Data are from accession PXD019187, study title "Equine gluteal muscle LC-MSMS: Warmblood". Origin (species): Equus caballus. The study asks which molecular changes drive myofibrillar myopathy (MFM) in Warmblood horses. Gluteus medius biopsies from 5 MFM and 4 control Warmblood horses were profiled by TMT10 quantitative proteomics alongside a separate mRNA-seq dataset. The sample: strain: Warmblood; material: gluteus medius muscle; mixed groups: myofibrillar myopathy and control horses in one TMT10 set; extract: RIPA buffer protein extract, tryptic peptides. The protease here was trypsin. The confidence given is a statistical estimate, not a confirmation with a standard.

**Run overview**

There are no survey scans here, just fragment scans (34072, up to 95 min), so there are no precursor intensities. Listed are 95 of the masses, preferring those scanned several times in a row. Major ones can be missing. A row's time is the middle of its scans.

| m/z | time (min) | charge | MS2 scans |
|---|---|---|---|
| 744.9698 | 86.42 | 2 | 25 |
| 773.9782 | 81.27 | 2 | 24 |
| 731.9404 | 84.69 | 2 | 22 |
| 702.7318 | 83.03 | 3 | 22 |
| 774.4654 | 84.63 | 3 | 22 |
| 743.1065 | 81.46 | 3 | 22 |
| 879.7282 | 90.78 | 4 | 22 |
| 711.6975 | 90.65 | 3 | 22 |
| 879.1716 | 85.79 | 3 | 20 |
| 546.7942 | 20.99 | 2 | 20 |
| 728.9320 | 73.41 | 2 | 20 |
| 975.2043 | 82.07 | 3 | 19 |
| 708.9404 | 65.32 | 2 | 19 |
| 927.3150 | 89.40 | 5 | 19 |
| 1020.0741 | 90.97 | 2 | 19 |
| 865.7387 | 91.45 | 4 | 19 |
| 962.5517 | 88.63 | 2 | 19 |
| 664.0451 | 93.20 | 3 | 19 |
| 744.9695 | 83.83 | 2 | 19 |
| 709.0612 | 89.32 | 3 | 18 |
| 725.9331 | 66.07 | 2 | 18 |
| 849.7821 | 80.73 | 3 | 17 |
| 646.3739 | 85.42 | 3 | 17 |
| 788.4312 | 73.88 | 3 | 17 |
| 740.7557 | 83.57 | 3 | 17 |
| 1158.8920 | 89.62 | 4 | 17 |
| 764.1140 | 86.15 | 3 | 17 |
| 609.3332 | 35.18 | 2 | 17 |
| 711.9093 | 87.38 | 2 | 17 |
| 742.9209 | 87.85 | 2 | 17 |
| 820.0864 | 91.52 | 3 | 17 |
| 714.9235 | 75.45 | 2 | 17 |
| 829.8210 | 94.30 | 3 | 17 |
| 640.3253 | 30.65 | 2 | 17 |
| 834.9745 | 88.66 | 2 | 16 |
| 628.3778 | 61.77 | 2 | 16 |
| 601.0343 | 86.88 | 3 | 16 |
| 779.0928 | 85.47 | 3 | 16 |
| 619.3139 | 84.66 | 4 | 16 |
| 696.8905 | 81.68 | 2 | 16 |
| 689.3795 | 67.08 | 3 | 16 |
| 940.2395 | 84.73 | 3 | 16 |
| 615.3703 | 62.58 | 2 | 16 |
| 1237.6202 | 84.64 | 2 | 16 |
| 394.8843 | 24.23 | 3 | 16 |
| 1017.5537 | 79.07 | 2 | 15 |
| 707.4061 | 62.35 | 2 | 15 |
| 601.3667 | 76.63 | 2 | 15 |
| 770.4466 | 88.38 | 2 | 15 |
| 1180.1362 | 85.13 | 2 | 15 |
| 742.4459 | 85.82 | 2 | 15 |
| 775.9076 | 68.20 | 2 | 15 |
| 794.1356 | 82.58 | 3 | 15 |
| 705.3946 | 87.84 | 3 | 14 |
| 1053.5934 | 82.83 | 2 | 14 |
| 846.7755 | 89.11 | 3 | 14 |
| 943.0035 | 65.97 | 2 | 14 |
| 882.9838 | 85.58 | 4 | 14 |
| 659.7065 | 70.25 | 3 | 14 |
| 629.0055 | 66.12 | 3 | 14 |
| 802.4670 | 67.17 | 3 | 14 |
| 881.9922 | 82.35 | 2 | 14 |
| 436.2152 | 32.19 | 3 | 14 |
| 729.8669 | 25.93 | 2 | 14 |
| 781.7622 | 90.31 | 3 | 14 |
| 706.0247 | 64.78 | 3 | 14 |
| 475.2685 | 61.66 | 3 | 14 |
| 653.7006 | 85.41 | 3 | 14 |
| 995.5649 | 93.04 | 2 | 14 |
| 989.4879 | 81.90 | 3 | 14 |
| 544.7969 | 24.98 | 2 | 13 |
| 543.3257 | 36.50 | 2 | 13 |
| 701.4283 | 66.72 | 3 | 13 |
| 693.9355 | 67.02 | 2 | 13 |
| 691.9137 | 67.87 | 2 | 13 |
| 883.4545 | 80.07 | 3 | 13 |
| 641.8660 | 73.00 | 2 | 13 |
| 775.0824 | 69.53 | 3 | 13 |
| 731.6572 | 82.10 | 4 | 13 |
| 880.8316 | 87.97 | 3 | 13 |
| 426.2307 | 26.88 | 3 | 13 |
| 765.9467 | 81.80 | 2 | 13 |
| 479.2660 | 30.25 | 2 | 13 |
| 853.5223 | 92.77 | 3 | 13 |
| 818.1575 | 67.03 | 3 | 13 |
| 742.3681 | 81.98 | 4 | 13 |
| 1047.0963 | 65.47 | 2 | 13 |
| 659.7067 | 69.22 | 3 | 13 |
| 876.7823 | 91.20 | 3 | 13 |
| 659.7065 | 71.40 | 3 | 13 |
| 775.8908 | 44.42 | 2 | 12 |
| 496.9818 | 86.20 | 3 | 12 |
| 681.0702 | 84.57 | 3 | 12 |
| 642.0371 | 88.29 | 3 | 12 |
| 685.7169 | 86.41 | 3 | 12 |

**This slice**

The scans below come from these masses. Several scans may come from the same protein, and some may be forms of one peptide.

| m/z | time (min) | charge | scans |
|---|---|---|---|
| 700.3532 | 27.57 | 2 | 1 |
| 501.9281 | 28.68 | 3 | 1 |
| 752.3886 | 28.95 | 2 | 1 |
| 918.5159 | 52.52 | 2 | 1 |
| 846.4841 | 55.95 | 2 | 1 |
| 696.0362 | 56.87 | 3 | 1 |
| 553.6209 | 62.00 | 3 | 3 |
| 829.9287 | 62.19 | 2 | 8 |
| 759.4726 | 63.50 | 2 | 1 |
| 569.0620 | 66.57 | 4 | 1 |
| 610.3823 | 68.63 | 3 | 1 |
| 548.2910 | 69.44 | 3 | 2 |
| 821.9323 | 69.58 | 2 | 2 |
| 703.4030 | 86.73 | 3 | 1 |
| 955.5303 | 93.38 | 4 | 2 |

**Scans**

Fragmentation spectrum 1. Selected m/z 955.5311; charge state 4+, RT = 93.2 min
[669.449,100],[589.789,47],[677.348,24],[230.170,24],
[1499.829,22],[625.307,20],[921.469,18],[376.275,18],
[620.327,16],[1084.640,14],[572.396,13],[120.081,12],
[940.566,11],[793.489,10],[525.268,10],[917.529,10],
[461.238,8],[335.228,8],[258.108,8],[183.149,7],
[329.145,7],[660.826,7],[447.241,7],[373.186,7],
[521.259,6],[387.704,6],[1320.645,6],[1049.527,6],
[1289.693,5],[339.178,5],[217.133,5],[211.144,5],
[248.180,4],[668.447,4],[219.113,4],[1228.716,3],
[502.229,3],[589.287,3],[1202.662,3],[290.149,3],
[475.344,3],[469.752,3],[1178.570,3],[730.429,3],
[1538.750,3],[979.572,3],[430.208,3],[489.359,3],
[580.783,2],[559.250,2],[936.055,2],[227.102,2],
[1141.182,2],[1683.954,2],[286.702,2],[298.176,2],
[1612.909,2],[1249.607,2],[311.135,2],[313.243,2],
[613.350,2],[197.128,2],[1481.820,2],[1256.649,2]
Annotation: 669.449 y4+, 677.348 b5+, 230.170 tag ion, 921.469 b7+, 376.275 y1+, 620.327 b4+, 1084.640 y16++, 572.396 y3+, 120.081 immonium F, 793.489 y10++, 335.228 y4++, 258.108 int QE, 183.149 int LP-CO, 329.145 int QEA, 373.186 int PFQ, 521.259 b3+, 1320.645 b11+, 1049.527 b8+, 211.144 int LP, 219.113 int AF, 1228.716 y9+, 502.229 int PFQE, 290.149 int AAF, 475.344 y2+, 1178.570 b9+, 1538.750 b13+, 979.572 y14++, 430.208 int GPFQ, 936.055 y13++, 1141.182 y17++, 286.702 y3++, 298.176 int PIS, 1249.607 b10+, 311.135 int QEA-H2O, 613.350 b5-CH4SO+, 197.128 int PV, 1256.649 b11-CH4SO+
Sequence: (tmt)-GSM(ox)VGPFQEAAFALPISGLDK(tmt)PVFTDPPVK(tmt), 0.99
Source protein: Peptidyl-prolyl cis-trans isomerase (PIN4, A0A9L0SJK0)

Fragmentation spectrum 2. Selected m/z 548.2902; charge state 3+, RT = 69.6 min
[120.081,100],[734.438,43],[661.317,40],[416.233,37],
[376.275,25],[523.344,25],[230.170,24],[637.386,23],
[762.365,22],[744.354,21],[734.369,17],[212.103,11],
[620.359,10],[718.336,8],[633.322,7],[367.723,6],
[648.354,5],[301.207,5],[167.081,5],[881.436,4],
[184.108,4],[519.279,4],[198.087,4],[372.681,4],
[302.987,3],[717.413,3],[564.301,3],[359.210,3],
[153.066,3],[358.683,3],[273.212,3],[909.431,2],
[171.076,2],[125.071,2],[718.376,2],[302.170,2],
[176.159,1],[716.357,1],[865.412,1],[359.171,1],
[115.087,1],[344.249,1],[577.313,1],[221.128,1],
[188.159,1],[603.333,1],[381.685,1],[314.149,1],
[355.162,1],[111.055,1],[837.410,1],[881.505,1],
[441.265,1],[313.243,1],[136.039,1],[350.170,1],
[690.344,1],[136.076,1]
Annotation: 120.081 immonium F, 734.438 y4+, 661.317 b4+, 416.233 b2+, 376.275 y1+, 523.344 y2+, 230.170 tag ion, 637.386 y3+, 762.365 b5+, 744.354 b5-H2O+, 734.369 a5+, 212.103 int PN, 620.359 y3-NH3+, 633.322 a4+, 367.723 y4++, 301.207 b1+, 881.436 a6+, 184.108 int PN-CO, 519.279 a3+, 717.413 y4-NH3+, 359.210 y4-NH3++, 273.212 a1+, 909.431 b6+, 359.171 int FPN, 881.505 y5+
Sequence: (tmt)-ADMNTFPNFK(tmt), 0.99
Source protein: ATP synthase peripheral stalk subunit F6, mitochondrial (A0A9L0R3Z9)

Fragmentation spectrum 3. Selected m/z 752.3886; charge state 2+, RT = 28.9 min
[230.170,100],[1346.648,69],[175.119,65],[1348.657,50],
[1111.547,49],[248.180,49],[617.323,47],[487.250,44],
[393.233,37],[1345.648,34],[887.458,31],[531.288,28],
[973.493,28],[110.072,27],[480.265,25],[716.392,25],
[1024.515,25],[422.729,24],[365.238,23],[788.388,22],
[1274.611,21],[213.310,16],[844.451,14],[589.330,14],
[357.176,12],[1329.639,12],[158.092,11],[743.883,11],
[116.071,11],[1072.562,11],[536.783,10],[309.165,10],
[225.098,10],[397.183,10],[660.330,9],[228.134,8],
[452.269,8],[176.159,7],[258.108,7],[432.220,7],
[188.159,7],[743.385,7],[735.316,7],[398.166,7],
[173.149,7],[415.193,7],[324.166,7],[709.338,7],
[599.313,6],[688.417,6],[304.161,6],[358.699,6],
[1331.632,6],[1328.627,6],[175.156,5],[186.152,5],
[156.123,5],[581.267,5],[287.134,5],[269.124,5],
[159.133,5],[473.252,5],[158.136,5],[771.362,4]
Annotation: 230.170 tag ion, 175.119 y1+, 1111.547 y9+, 617.323 b3+, 487.250 b6++, 393.233 b1+, 887.458 y7+, 531.288 y4+, 973.493 b6+, 110.072 immonium H, 480.265 b2+, 716.392 b4+, 1024.515 y8+, 422.729 b5++, 365.238 a1+, 788.388 y6+, 844.451 b5+, 589.330 a3+, 357.176 int VQE, 158.092 y1-NH3+, 743.883 prec-NH3++, 1072.562 b7+, 536.783 b7++, 225.098 int SH, 660.330 y5+, 228.134 int VQ, 452.269 a2+, 258.108 int QE, 432.220 y3+, 743.385 prec-H2O++, 415.193 y3-NH3+, 324.166 int SHV, 599.313 b3-H2O+, 304.161 y2+, 287.134 y2-NH3+, 771.362 y6-NH3+
Sequence: (tmt)-YSHVQEVQER, 0.99
Source protein: ubiquitinyl hydrolase 1 (USP9X, F7CE06)

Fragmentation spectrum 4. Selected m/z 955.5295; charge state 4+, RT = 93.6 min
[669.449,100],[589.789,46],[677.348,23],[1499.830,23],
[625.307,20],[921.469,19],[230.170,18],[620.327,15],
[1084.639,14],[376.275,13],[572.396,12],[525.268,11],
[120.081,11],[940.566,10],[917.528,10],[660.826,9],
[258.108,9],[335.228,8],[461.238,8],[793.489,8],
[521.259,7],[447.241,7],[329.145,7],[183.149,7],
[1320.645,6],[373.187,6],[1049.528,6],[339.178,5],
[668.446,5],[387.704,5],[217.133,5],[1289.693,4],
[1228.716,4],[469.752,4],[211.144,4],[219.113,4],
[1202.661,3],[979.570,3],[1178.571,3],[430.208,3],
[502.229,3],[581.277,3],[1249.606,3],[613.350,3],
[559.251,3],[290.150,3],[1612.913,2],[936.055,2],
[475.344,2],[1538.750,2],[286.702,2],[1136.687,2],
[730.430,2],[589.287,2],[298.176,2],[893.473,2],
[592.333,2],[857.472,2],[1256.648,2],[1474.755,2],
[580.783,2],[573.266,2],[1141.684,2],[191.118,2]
Same precursor as scan 1 and at about the same time. The peaks in common include that scan's y3++, y4+, y4++, y9+, y10++, y13++, y14++ and y16++.
Annotation: 669.449 y4+, 677.348 b5+, 921.469 b7+, 230.170 tag ion, 620.327 b4+, 1084.639 y16++, 376.275 y1+, 572.396 y3+, 120.081 immonium F, 258.108 int QE, 335.228 y4++, 793.489 y10++, 521.259 b3+, 329.145 int QEA, 183.149 int LP-CO, 1320.645 b11+, 373.187 int PFQ, 1049.528 b8+, 1228.716 y9+, 211.144 int LP, 219.113 int AF, 979.570 y14++, 1178.571 b9+, 430.208 int GPFQ, 502.229 int PFQE, 1249.606 b10+, 613.350 b5-CH4SO+, 290.150 int AAF, 936.055 y13++, 475.344 y2+, 1538.750 b13+, 286.702 y3++, 298.176 int PIS, 893.473 a7+, 592.333 a4+, 857.472 b7-CH4SO+, 1256.648 b11-CH4SO+, 1474.755 b13-CH4SO+, 573.266 int PFQEA, 191.118 int AF-CO
Sequence: (tmt)-GSM(ox)VGPFQEAAFALPISGLDK(tmt)PVFTDPPVK(tmt), 0.99
Source protein: Peptidyl-prolyl cis-trans isomerase (PIN4, A0A9L0SJK0)

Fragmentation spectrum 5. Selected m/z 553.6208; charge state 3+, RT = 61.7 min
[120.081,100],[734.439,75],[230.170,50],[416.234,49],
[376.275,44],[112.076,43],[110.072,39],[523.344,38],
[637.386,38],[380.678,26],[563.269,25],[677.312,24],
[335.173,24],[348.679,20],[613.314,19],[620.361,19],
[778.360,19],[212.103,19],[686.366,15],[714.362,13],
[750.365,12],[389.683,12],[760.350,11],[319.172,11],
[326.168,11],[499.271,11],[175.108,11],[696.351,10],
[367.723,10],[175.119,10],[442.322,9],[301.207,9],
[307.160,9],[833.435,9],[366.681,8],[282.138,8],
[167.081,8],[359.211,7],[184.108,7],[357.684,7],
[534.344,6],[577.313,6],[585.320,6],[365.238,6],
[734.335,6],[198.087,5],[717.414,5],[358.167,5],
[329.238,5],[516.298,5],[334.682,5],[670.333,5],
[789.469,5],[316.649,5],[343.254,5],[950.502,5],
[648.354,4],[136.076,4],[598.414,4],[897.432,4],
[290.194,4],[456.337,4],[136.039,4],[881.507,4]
Compared with scan 2, the neutral mass is about 15.99 Da heavier. Recurring here: scan 2's b1+, b2+, y1+, y2+, y3+, y4+, y4++ and y5+. Shifted by that mass: scan 2's b4+ to 677.312, b5+ to 778.360.
Annotation: 120.081 immonium F, 734.439 y4+, 230.170 tag ion, 416.234 b2+, 376.275 y1+, 523.344 y2+, 637.386 y3+, 563.269 b3+, 677.312 b4+, 613.314 y8-H2O++, 620.361 y3-NH3+, 778.360 b5+, 212.103 int PN, 714.362 b5-CH4SO+, 750.365 a5+, 760.350 b5-H2O+, 499.271 b3-CH4SO+, 367.723 y4++, 301.207 b1+, 359.211 y4-NH3++, 184.108 int PN-CO, 717.414 y4-NH3+, 881.507 y5+
Sequence: (tmt)-ADM(ox)NTFPNFK(tmt), 0.99
Source protein: ATP synthase peripheral stalk subunit F6, mitochondrial (A0A9L0R3Z9)

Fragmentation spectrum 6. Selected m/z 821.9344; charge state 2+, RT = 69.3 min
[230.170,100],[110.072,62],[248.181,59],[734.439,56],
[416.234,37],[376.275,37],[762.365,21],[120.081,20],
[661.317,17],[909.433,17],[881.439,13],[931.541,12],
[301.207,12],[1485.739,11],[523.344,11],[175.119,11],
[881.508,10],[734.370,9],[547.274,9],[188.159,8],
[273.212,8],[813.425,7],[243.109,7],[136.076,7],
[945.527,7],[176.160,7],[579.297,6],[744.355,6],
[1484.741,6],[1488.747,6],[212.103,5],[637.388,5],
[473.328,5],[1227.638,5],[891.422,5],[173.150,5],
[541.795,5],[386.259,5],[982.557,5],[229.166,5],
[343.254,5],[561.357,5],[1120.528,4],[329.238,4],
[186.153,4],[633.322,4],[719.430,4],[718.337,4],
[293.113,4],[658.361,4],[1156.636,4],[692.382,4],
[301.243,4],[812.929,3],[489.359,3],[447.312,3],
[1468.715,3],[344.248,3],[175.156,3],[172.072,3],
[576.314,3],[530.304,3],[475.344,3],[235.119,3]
Same neutral mass as scan 2, at another charge and at about the same time. Recurring here: scan 2's b4+, b5+, b6+, y1+, y2+, y3+, y4+ and y5+.
Annotation: 230.170 tag ion, 734.439 y4+, 416.234 b2+, 376.275 y1+, 762.365 b5+, 120.081 immonium F, 661.317 b4+, 909.433 b6+, 881.439 a6+, 301.207 b1+, 523.344 y2+, 881.508 y5+, 734.370 a5+, 547.274 b3+, 273.212 a1+, 813.425 prec-NH3++, 744.355 b5-H2O+, 212.103 int PN, 637.388 y3+, 1227.638 y8+, 891.422 b6-H2O+, 982.557 y6+, 1120.528 b8+, 633.322 a4+, 812.929 prec-H2O++
Sequence: (tmt)-ADMNTFPNFK(tmt), 0.99
Source protein: ATP synthase peripheral stalk subunit F6, mitochondrial (A0A9L0R3Z9)

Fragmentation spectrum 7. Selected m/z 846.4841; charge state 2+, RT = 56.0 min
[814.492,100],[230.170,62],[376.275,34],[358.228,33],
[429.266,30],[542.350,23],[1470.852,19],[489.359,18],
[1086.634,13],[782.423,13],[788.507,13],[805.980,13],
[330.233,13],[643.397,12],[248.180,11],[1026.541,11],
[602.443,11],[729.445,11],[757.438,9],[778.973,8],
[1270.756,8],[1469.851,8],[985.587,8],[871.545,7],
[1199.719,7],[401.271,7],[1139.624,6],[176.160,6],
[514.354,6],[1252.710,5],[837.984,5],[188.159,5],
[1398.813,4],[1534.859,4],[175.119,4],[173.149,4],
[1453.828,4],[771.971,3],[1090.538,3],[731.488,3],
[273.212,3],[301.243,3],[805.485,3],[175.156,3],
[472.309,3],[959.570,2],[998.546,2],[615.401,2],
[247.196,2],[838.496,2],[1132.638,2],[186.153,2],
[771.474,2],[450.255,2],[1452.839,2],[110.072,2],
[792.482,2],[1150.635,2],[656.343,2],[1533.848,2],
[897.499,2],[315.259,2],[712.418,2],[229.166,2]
Annotation: 814.492 prec-CH4SO++, 230.170 tag ion, 376.275 y1+, 358.228 b1+, 429.266 b2+, 542.350 b3+, 489.359 y2+, 1086.634 y8-CH4SO+, 788.507 y5+, 330.233 a1+, 643.397 b4+, 1026.541 b8-CH4SO+, 602.443 y3+, 729.445 a5+, 757.438 b5+, 1270.756 y10-CH4SO+, 985.587 y7-CH4SO+, 871.545 y6-CH4SO+, 1199.719 y9-CH4SO+, 401.271 a2+, 1139.624 b9-CH4SO+, 514.354 a3+, 1252.710 b10-CH4SO+, 837.984 prec-NH3++, 1090.538 b8+, 731.488 y4+, 615.401 a4+, 771.474 y5-NH3+, 1150.635 y8+, 897.499 b7-CH4SO+
Sequence: (tmt)-QALTNM(ox)GEILK(tmt), 0.99
Source protein: 2-iminobutanoate/2-iminopropanoate deaminase (LOC100147364, F7A6J6)

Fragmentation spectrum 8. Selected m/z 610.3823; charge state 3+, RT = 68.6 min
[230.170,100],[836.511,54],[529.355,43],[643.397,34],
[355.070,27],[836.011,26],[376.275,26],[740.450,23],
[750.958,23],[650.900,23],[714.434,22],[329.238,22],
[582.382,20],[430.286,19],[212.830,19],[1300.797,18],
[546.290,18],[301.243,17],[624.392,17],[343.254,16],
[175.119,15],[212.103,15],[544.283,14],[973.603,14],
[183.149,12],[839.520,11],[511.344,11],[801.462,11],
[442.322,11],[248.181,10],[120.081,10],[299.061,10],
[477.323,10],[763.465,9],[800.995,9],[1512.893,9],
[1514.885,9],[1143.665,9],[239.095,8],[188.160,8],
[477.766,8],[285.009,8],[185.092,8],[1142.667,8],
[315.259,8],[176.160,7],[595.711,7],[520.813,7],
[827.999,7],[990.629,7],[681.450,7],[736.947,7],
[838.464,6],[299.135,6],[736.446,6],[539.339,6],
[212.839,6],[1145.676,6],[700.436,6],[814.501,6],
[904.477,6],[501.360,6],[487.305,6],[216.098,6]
Annotation: 230.170 tag ion, 529.355 b3+, 376.275 y1+, 740.450 b5+, 750.958 y11++, 650.900 y9++, 329.238 b1+, 430.286 b2+, 1300.797 y9+, 301.243 a1+, 624.392 y3+, 973.603 y6-NH3+, 839.520 b6+, 511.344 b3-H2O+, 120.081 immonium F, 477.323 y2+, 763.465 y4-NH3+, 990.629 y6+, 700.436 y10++, 501.360 a3+, 487.305 y6-NH3++
Sequence: (tmt)-VTVPNVPIRFTK(tmt), 0.99
Source protein: Adiponectin D (ADID, A0A9R1SF53)

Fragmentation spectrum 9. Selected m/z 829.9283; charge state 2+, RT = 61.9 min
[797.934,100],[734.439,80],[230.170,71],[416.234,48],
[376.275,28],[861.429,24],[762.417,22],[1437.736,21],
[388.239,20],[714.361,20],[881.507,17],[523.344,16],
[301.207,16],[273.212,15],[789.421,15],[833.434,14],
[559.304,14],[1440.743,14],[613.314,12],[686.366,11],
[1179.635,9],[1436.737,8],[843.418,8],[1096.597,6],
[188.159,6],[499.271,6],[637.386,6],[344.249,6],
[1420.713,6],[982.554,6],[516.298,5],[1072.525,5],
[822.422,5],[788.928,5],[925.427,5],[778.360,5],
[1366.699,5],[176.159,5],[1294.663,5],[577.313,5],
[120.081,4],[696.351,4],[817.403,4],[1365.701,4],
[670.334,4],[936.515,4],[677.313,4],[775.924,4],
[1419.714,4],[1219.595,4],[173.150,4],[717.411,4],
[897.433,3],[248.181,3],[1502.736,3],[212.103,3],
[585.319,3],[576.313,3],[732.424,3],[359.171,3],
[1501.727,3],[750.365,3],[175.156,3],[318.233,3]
Same neutral mass as scan 5, at another charge and at about the same time. Shared peaks include that scan's b2+, b4+, b5+, y1+, y2+, y3+, y4+ and y5+.
Annotation: 797.934 prec-CH4SO++, 734.439 y4+, 230.170 tag ion, 416.234 b2+, 376.275 y1+, 861.429 b6-CH4SO+, 388.239 a2+, 714.361 b5-CH4SO+, 881.507 y5+, 523.344 y2+, 301.207 b1+, 273.212 a1+, 613.314 y8-H2O++, 1179.635 y8-CH4SO+, 1096.597 y7+, 499.271 b3-CH4SO+, 637.386 y3+, 982.554 y6+, 1072.525 b8-CH4SO+, 925.427 b6+, 778.360 b5+, 1294.663 y9-CH4SO+, 120.081 immonium F, 677.313 b4+, 1219.595 b9-CH4SO+, 717.411 y4-NH3+, 897.433 a6+, 359.171 int FPN, 750.365 a5+
Sequence: (tmt)-ADM(ox)NTFPNFK(tmt), 0.99
Source protein: ATP synthase peripheral stalk subunit F6, mitochondrial (A0A9L0R3Z9)

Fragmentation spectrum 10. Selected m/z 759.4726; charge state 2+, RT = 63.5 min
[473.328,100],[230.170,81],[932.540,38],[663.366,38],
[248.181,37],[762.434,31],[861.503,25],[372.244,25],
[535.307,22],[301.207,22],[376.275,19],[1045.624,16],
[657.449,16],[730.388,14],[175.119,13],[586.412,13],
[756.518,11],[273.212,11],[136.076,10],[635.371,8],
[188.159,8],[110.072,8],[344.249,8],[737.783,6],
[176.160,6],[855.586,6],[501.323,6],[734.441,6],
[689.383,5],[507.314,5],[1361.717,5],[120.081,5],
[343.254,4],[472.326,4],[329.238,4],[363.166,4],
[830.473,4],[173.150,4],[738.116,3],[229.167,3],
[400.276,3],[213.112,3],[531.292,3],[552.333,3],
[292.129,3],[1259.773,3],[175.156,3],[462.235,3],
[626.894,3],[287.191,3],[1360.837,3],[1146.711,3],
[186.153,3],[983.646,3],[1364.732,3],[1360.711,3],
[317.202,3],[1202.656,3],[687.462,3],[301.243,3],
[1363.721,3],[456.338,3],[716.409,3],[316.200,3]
Annotation: 473.328 y2+, 230.170 tag ion, 932.540 b7+, 663.366 b4+, 762.434 b5+, 861.503 b6+, 372.244 b2+, 535.307 b3+, 301.207 b1+, 376.275 y1+, 1045.624 b8+, 657.449 y4+, 586.412 y3+, 756.518 y5+, 273.212 a1+, 136.076 immonium Y, 635.371 a4+, 344.249 a2+, 855.586 y6+, 734.441 a5+, 507.314 a3+, 363.166 int AYQ, 292.129 int YQ, 462.235 int AYQV, 1146.711 y8+, 983.646 y7+
Sequence: (tmt)-AAYQVVALPK(tmt), 0.99
Source protein: 2-iminobutanoate/2-iminopropanoate deaminase (LOC100147364, F7A6J6)

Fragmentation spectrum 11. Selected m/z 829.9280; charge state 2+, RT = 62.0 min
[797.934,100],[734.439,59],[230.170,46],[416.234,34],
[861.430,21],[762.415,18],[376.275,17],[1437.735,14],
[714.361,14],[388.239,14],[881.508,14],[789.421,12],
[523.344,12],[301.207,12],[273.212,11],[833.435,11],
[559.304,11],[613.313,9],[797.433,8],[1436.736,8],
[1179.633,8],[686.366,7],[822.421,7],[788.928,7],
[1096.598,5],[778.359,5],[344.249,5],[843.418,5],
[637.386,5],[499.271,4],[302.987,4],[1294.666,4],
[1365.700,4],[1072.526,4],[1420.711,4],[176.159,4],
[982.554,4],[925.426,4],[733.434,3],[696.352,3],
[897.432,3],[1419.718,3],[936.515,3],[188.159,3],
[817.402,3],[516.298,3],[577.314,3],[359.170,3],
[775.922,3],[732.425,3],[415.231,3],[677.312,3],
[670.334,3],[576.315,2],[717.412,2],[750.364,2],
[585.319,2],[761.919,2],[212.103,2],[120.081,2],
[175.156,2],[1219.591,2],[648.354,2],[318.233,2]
The same precursor as scan 9 and at about the same time. The peaks in common include that scan's b6+, y1+, y2+, y3+, y4+, y5+, y6+ and y7+.
Annotation: 797.934 prec-CH4SO++, 734.439 y4+, 230.170 tag ion, 416.234 b2+, 861.430 b6-CH4SO+, 376.275 y1+, 714.361 b5-CH4SO+, 388.239 a2+, 881.508 y5+, 523.344 y2+, 301.207 b1+, 273.212 a1+, 613.313 y8-H2O++, 1179.633 y8-CH4SO+, 1096.598 y7+, 778.359 b5+, 637.386 y3+, 499.271 b3-CH4SO+, 1294.666 y9-CH4SO+, 1072.526 b8-CH4SO+, 982.554 y6+, 925.426 b6+, 897.432 a6+, 359.170 int FPN, 677.312 b4+, 717.412 y4-NH3+, 750.364 a5+, 120.081 immonium F, 1219.591 b9-CH4SO+
Sequence: (tmt)-ADM(ox)NTFPNFK(tmt), 0.99
Source protein: ATP synthase peripheral stalk subunit F6, mitochondrial (A0A9L0R3Z9)

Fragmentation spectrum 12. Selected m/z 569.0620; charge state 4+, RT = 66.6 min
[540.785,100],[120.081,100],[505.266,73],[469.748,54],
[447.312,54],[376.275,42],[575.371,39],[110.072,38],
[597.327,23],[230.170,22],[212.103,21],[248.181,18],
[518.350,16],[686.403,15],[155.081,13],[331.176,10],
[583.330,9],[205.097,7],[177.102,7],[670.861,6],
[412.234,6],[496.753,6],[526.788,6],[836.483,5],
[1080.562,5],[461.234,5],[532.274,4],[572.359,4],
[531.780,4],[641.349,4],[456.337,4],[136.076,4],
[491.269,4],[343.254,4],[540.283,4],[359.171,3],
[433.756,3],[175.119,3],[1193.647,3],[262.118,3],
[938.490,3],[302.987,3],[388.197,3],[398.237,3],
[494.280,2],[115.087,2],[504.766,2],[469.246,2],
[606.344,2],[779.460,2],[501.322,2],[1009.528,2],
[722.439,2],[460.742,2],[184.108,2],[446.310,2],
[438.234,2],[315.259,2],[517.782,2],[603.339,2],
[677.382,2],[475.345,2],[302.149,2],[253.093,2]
Annotation: nothing assigned
Sequence: no confident match

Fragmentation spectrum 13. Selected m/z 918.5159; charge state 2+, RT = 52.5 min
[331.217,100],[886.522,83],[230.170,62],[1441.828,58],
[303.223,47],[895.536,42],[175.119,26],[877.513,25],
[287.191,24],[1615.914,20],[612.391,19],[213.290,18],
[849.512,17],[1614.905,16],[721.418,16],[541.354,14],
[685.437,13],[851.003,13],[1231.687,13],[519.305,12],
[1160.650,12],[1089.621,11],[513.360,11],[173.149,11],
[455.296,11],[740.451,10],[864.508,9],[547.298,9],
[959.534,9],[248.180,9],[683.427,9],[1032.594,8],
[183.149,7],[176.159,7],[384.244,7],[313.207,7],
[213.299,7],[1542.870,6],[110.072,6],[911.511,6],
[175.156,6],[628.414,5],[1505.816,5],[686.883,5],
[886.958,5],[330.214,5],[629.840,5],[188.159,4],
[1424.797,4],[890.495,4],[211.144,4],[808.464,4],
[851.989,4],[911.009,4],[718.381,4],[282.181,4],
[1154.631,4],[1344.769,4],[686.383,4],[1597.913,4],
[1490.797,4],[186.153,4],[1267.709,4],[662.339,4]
Annotation: 331.217 b1+, 886.522 prec-CH4SO++, 230.170 tag ion, 1441.828 y14-CH4SO+, 303.223 a1+, 895.536 y8-CH4SO+, 175.119 y1+, 877.513 b7+, 612.391 b4+, 849.512 a7+, 541.354 b3+, 1231.687 y12-CH4SO+, 1160.650 y11-CH4SO+, 1089.621 y10-CH4SO+, 513.360 a3+, 740.451 b6+, 547.298 int PIAAGH, 959.534 y8+, 683.427 b5+, 1032.594 y9-CH4SO+, 110.072 immonium H, 628.414 y5+, 1505.816 y14+, 718.381 b12++, 282.181 int PIA, 1344.769 y13-CH4SO+
Sequence: (tmt)-TPIAAGHPSM(ox)NLLLR, 0.99
Source protein: Isocitrate dehydrogenase [NAD] subunit, mitochondrial (IDH3A, A0A9L0SWI4)

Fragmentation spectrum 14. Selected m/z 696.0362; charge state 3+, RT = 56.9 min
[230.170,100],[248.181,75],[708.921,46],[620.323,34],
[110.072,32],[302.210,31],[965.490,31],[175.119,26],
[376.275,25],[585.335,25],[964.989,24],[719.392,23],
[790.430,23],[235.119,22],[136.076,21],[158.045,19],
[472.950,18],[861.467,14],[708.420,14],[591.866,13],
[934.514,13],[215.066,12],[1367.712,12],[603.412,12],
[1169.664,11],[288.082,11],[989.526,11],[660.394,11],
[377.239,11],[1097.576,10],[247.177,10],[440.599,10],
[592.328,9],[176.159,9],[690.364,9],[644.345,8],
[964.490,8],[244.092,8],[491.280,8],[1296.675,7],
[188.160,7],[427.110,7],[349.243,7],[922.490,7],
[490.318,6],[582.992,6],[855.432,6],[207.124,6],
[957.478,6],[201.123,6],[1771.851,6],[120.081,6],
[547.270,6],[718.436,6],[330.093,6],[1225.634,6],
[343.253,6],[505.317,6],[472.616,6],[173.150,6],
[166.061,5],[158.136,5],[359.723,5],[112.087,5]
Annotation: 230.170 tag ion, 620.323 b3+, 302.210 y3++, 175.119 y1+, 719.392 b4+, 790.430 b5+, 136.076 immonium Y, 861.467 b6+, 934.514 y6+, 1367.712 y10+, 603.412 y3+, 989.526 b7+, 377.239 b1+, 1097.576 y7+, 592.328 a3+, 690.364 prec-NH3+++, 491.280 b2+, 1296.675 y9+, 349.243 a1+, 855.432 y13++, 120.081 immonium F, 718.436 y4+, 1225.634 y8+, 359.723 y4++, 112.087 immonium R-NH3
Sequence: (tmt)-FNEVAAQYSEDK(tmt)AR, 0.99
Source protein: Peptidyl-prolyl cis-trans isomerase (PIN4, A0A9L0SJK0)

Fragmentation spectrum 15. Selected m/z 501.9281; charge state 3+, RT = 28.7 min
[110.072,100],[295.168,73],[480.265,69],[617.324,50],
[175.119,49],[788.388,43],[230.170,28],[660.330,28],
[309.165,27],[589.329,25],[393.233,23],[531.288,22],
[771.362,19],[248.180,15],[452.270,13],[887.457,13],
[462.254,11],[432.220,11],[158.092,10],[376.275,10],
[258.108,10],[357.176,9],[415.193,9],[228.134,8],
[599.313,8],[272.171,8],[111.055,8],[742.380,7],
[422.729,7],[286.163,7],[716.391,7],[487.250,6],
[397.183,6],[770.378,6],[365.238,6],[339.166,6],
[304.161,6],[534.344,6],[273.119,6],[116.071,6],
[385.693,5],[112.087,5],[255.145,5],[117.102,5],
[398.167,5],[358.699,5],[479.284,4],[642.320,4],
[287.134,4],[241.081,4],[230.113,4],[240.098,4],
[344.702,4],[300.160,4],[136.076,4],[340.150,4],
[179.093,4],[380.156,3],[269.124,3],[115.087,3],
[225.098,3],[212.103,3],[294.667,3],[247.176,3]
The same neutral mass as scan 3, at another charge and at about the same time. Shared peaks include scan 3's b6++, y1+, y2+, y3+, y4+, y5+, y6+ and y7+.
Annotation: 110.072 immonium H, 480.265 b2+, 617.324 b3+, 175.119 y1+, 788.388 y6+, 230.170 tag ion, 660.330 y5+, 309.165 b3++, 589.329 a3+, 393.233 b1+, 531.288 y4+, 771.362 y6-NH3+, 452.270 a2+, 887.457 y7+, 462.254 b2-H2O+, 432.220 y3+, 158.092 y1-NH3+, 258.108 int QE, 357.176 int VQE, 415.193 y3-NH3+, 228.134 int VQ, 599.313 b3-H2O+, 422.729 b5++, 716.391 b4+, 487.250 b6++, 770.378 y6-H2O+, 365.238 a1+, 339.166 int VQE-H2O, 304.161 y2+, 385.693 y6-H2O++, 112.087 immonium R-NH3, 358.699 b4++, 642.320 y5-H2O+, 287.134 y2-NH3+, 230.113 int QE-CO, 240.098 int QE-H2O, 300.160 b3-H2O++, 136.076 immonium Y, 225.098 int SH
Sequence: (tmt)-YSHVQEVQER, 0.99
Source protein: ubiquitinyl hydrolase 1 (USP9X, F7CE06)

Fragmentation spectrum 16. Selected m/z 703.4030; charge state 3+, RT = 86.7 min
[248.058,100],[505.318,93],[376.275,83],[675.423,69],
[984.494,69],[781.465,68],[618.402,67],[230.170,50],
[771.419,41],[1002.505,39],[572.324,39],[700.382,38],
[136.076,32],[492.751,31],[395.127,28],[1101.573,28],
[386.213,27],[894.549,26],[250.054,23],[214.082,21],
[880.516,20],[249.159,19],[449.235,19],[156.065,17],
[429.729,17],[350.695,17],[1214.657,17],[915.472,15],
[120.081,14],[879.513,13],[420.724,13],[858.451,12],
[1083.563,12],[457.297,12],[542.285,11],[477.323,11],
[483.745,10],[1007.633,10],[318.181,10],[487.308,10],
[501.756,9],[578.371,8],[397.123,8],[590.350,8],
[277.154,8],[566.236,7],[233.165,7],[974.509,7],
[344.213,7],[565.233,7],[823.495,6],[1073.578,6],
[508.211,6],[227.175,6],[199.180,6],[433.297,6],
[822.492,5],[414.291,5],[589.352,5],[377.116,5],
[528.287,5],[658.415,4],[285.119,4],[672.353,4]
Annotation: 505.318 y2+, 376.275 y1+, 984.494 b8-H2O+, 781.465 y4+, 618.402 y3+, 230.170 tag ion, 771.419 b5+, 1002.505 b8+, 572.324 b3+, 700.382 b4+, 136.076 immonium Y, 1101.573 b9+, 894.549 y5+, 249.159 int LY-CO, 1214.657 b10+, 915.472 b7+, 858.451 b6+, 1083.563 b9-H2O+, 457.297 b2+, 1007.633 y6+, 487.308 y2-H2O+, 277.154 int LY, 974.509 a8+, 344.213 b1+, 1073.578 a9+, 227.175 int LL, 199.180 int LL-CO
Sequence: (tmt)-NLDQASGSVLLYLEK(tmt), 0.99
Source protein: Adiponectin D (ADID, A0A9R1SF53)

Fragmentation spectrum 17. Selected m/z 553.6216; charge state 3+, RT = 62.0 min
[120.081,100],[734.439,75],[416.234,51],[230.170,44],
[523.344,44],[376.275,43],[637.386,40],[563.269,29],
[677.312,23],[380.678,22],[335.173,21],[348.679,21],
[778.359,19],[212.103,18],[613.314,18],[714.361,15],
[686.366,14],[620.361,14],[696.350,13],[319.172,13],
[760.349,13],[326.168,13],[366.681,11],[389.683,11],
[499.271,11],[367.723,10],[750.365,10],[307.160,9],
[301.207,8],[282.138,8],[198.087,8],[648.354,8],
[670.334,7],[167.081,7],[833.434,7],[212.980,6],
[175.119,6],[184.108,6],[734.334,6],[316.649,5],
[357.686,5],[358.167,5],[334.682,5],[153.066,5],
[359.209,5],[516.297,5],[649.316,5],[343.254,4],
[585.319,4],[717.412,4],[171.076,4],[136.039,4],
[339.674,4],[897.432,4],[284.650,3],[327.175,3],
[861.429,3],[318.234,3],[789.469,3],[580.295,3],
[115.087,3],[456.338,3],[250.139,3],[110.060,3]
Same neutral mass as scan 9, at another charge and at about the same time. Recurring here: that scan's b1+, b2+, b4+, b5+, y1+, y2+, y3+ and y4+.
Annotation: 120.081 immonium F, 734.439 y4+, 416.234 b2+, 230.170 tag ion, 523.344 y2+, 376.275 y1+, 637.386 y3+, 563.269 b3+, 677.312 b4+, 778.359 b5+, 212.103 int PN, 613.314 y8-H2O++, 714.361 b5-CH4SO+, 620.361 y3-NH3+, 760.349 b5-H2O+, 499.271 b3-CH4SO+, 367.723 y4++, 750.365 a5+, 301.207 b1+, 184.108 int PN-CO, 359.209 y4-NH3++, 649.316 a4+, 717.412 y4-NH3+, 861.429 b6-CH4SO+
Sequence: (tmt)-ADM(ox)NTFPNFK(tmt), 0.99
Source protein: ATP synthase peripheral stalk subunit F6, mitochondrial (A0A9L0R3Z9)

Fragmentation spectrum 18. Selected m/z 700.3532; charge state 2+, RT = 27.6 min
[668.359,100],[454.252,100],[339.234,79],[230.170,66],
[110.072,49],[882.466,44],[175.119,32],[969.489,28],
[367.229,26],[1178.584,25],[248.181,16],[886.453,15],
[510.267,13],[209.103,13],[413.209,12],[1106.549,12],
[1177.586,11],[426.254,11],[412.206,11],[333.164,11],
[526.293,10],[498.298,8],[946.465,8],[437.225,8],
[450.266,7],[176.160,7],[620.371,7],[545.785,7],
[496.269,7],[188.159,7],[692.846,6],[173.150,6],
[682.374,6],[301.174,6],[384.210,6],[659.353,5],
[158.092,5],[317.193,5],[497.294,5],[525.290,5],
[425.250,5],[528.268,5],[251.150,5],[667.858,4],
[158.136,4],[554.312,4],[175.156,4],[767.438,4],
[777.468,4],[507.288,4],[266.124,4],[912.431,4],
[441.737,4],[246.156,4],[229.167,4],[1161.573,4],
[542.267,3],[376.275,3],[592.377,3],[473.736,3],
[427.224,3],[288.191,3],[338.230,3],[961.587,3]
Annotation: 668.359 prec-CH4SO++, 454.252 y4+, 339.234 a1+, 230.170 tag ion, 110.072 immonium H, 882.466 b6-CH4SO+, 175.119 y1+, 969.489 y9-CH4SO+, 367.229 b1+, 886.453 y8+, 946.465 b6+, 437.225 y4-NH3+, 450.266 b2-CH4SO+, 620.371 b4-CH4SO+, 158.092 y1-NH3+, 317.193 y3+, 767.438 b5-CH4SO+, 507.288 b3-CH4SO+, 246.156 y2+, 542.267 b7++, 473.736 b6++
Sequence: (tmt)-HM(ox)GLFDHAAR, 0.99
Source protein: Isocitrate dehydrogenase [NAD] subunit, mitochondrial (IDH3A, A0A9L0SWI4)

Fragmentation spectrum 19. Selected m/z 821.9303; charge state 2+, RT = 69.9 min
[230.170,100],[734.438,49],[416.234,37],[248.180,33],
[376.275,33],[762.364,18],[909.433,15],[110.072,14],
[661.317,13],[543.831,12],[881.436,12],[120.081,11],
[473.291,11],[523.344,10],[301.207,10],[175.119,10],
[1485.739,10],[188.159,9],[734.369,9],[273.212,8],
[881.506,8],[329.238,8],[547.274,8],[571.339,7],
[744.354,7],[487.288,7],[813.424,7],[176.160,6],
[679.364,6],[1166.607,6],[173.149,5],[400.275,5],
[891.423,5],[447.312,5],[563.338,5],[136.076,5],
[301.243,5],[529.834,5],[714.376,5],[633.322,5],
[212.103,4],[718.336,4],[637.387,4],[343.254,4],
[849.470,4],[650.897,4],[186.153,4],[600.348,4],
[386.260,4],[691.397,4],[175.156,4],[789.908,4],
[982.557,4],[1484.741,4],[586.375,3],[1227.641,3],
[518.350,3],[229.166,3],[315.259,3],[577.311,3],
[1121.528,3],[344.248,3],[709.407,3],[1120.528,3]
Same neutral mass as scan 2, in a different charge state and at about the same time. The peaks in common include that scan's b4+, b5+, b6+, y1+, y2+, y3+, y4+ and y5+.
Annotation: 230.170 tag ion, 734.438 y4+, 416.234 b2+, 376.275 y1+, 762.364 b5+, 909.433 b6+, 661.317 b4+, 881.436 a6+, 120.081 immonium F, 523.344 y2+, 301.207 b1+, 734.369 a5+, 273.212 a1+, 881.506 y5+, 547.274 b3+, 744.354 b5-H2O+, 813.424 prec-NH3++, 891.423 b6-H2O+, 633.322 a4+, 212.103 int PN, 637.387 y3+, 982.557 y6+, 1227.641 y8+, 1121.528 b8+ iso1, 1120.528 b8+
Sequence: (tmt)-ADMNTFPNFK(tmt), 0.99
Source protein: ATP synthase peripheral stalk subunit F6, mitochondrial (A0A9L0R3Z9)

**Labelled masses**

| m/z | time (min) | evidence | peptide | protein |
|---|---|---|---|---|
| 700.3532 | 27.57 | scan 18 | (tmt)-HM(ox)GLFDHAAR | IDH3A |
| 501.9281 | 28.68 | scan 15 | (tmt)-YSHVQEVQER | USP9X |
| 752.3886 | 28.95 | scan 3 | (tmt)-YSHVQEVQER | USP9X |
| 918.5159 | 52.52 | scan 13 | (tmt)-TPIAAGHPSM(ox)NLLLR | IDH3A |
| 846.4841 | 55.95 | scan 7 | (tmt)-QALTNM(ox)GEILK(tmt) | 2-iminobutanoate/2-iminopropanoate deaminase (F7A6J6) |
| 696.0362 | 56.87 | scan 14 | (tmt)-FNEVAAQYSEDK(tmt)AR | PIN4 |
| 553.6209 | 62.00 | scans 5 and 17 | (tmt)-ADM(ox)NTFPNFK(tmt) | ATP synthase peripheral stalk subunit F6, mitochondrial (A0A9L0R3Z9) |
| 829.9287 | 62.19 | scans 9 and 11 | (tmt)-ADM(ox)NTFPNFK(tmt) | ATP synthase peripheral stalk subunit F6, mitochondrial (A0A9L0R3Z9) |
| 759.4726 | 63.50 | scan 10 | (tmt)-AAYQVVALPK(tmt) | 2-iminobutanoate/2-iminopropanoate deaminase (F7A6J6) |
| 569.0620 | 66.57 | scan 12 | unknown | - |
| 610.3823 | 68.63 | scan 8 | (tmt)-VTVPNVPIRFTK(tmt) | ADID |
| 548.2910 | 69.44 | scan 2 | (tmt)-ADMNTFPNFK(tmt) | ATP synthase peripheral stalk subunit F6, mitochondrial (A0A9L0R3Z9) |
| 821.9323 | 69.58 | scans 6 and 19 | (tmt)-ADMNTFPNFK(tmt) | ATP synthase peripheral stalk subunit F6, mitochondrial (A0A9L0R3Z9) |
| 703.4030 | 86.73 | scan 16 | (tmt)-NLDQASGSVLLYLEK(tmt) | ADID |
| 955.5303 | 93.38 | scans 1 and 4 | (tmt)-GSM(ox)VGPFQEAAFALPISGLDK(tmt)PVFTDPPVK(tmt) | PIN4 |

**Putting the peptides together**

- Scans 1, 4 and 14: 2 peptides of Peptidyl-prolyl cis-trans isomerase (PIN4, A0A9L0SJK0). These scans cover residues 100-113 and 124-153 of its 167 residues.
- Scans 7 and 10: 2 peptides of 2-iminobutanoate/2-iminopropanoate deaminase (LOC100147364, F7A6J6). These scans cover residues 57-67 and 108-117 of its 137 residues.
- Scans 8 and 16: 2 peptides of Adiponectin D (ADID, A0A9R1SF53). These scans cover residues 180-191 and 250-264 of its 301 residues.
- Scans 13 and 18: 2 peptides of Isocitrate dehydrogenase [NAD] subunit, mitochondrial (IDH3A, A0A9L0SWI4). These scans cover residues 139-153 and 355-364 of its 404 residues.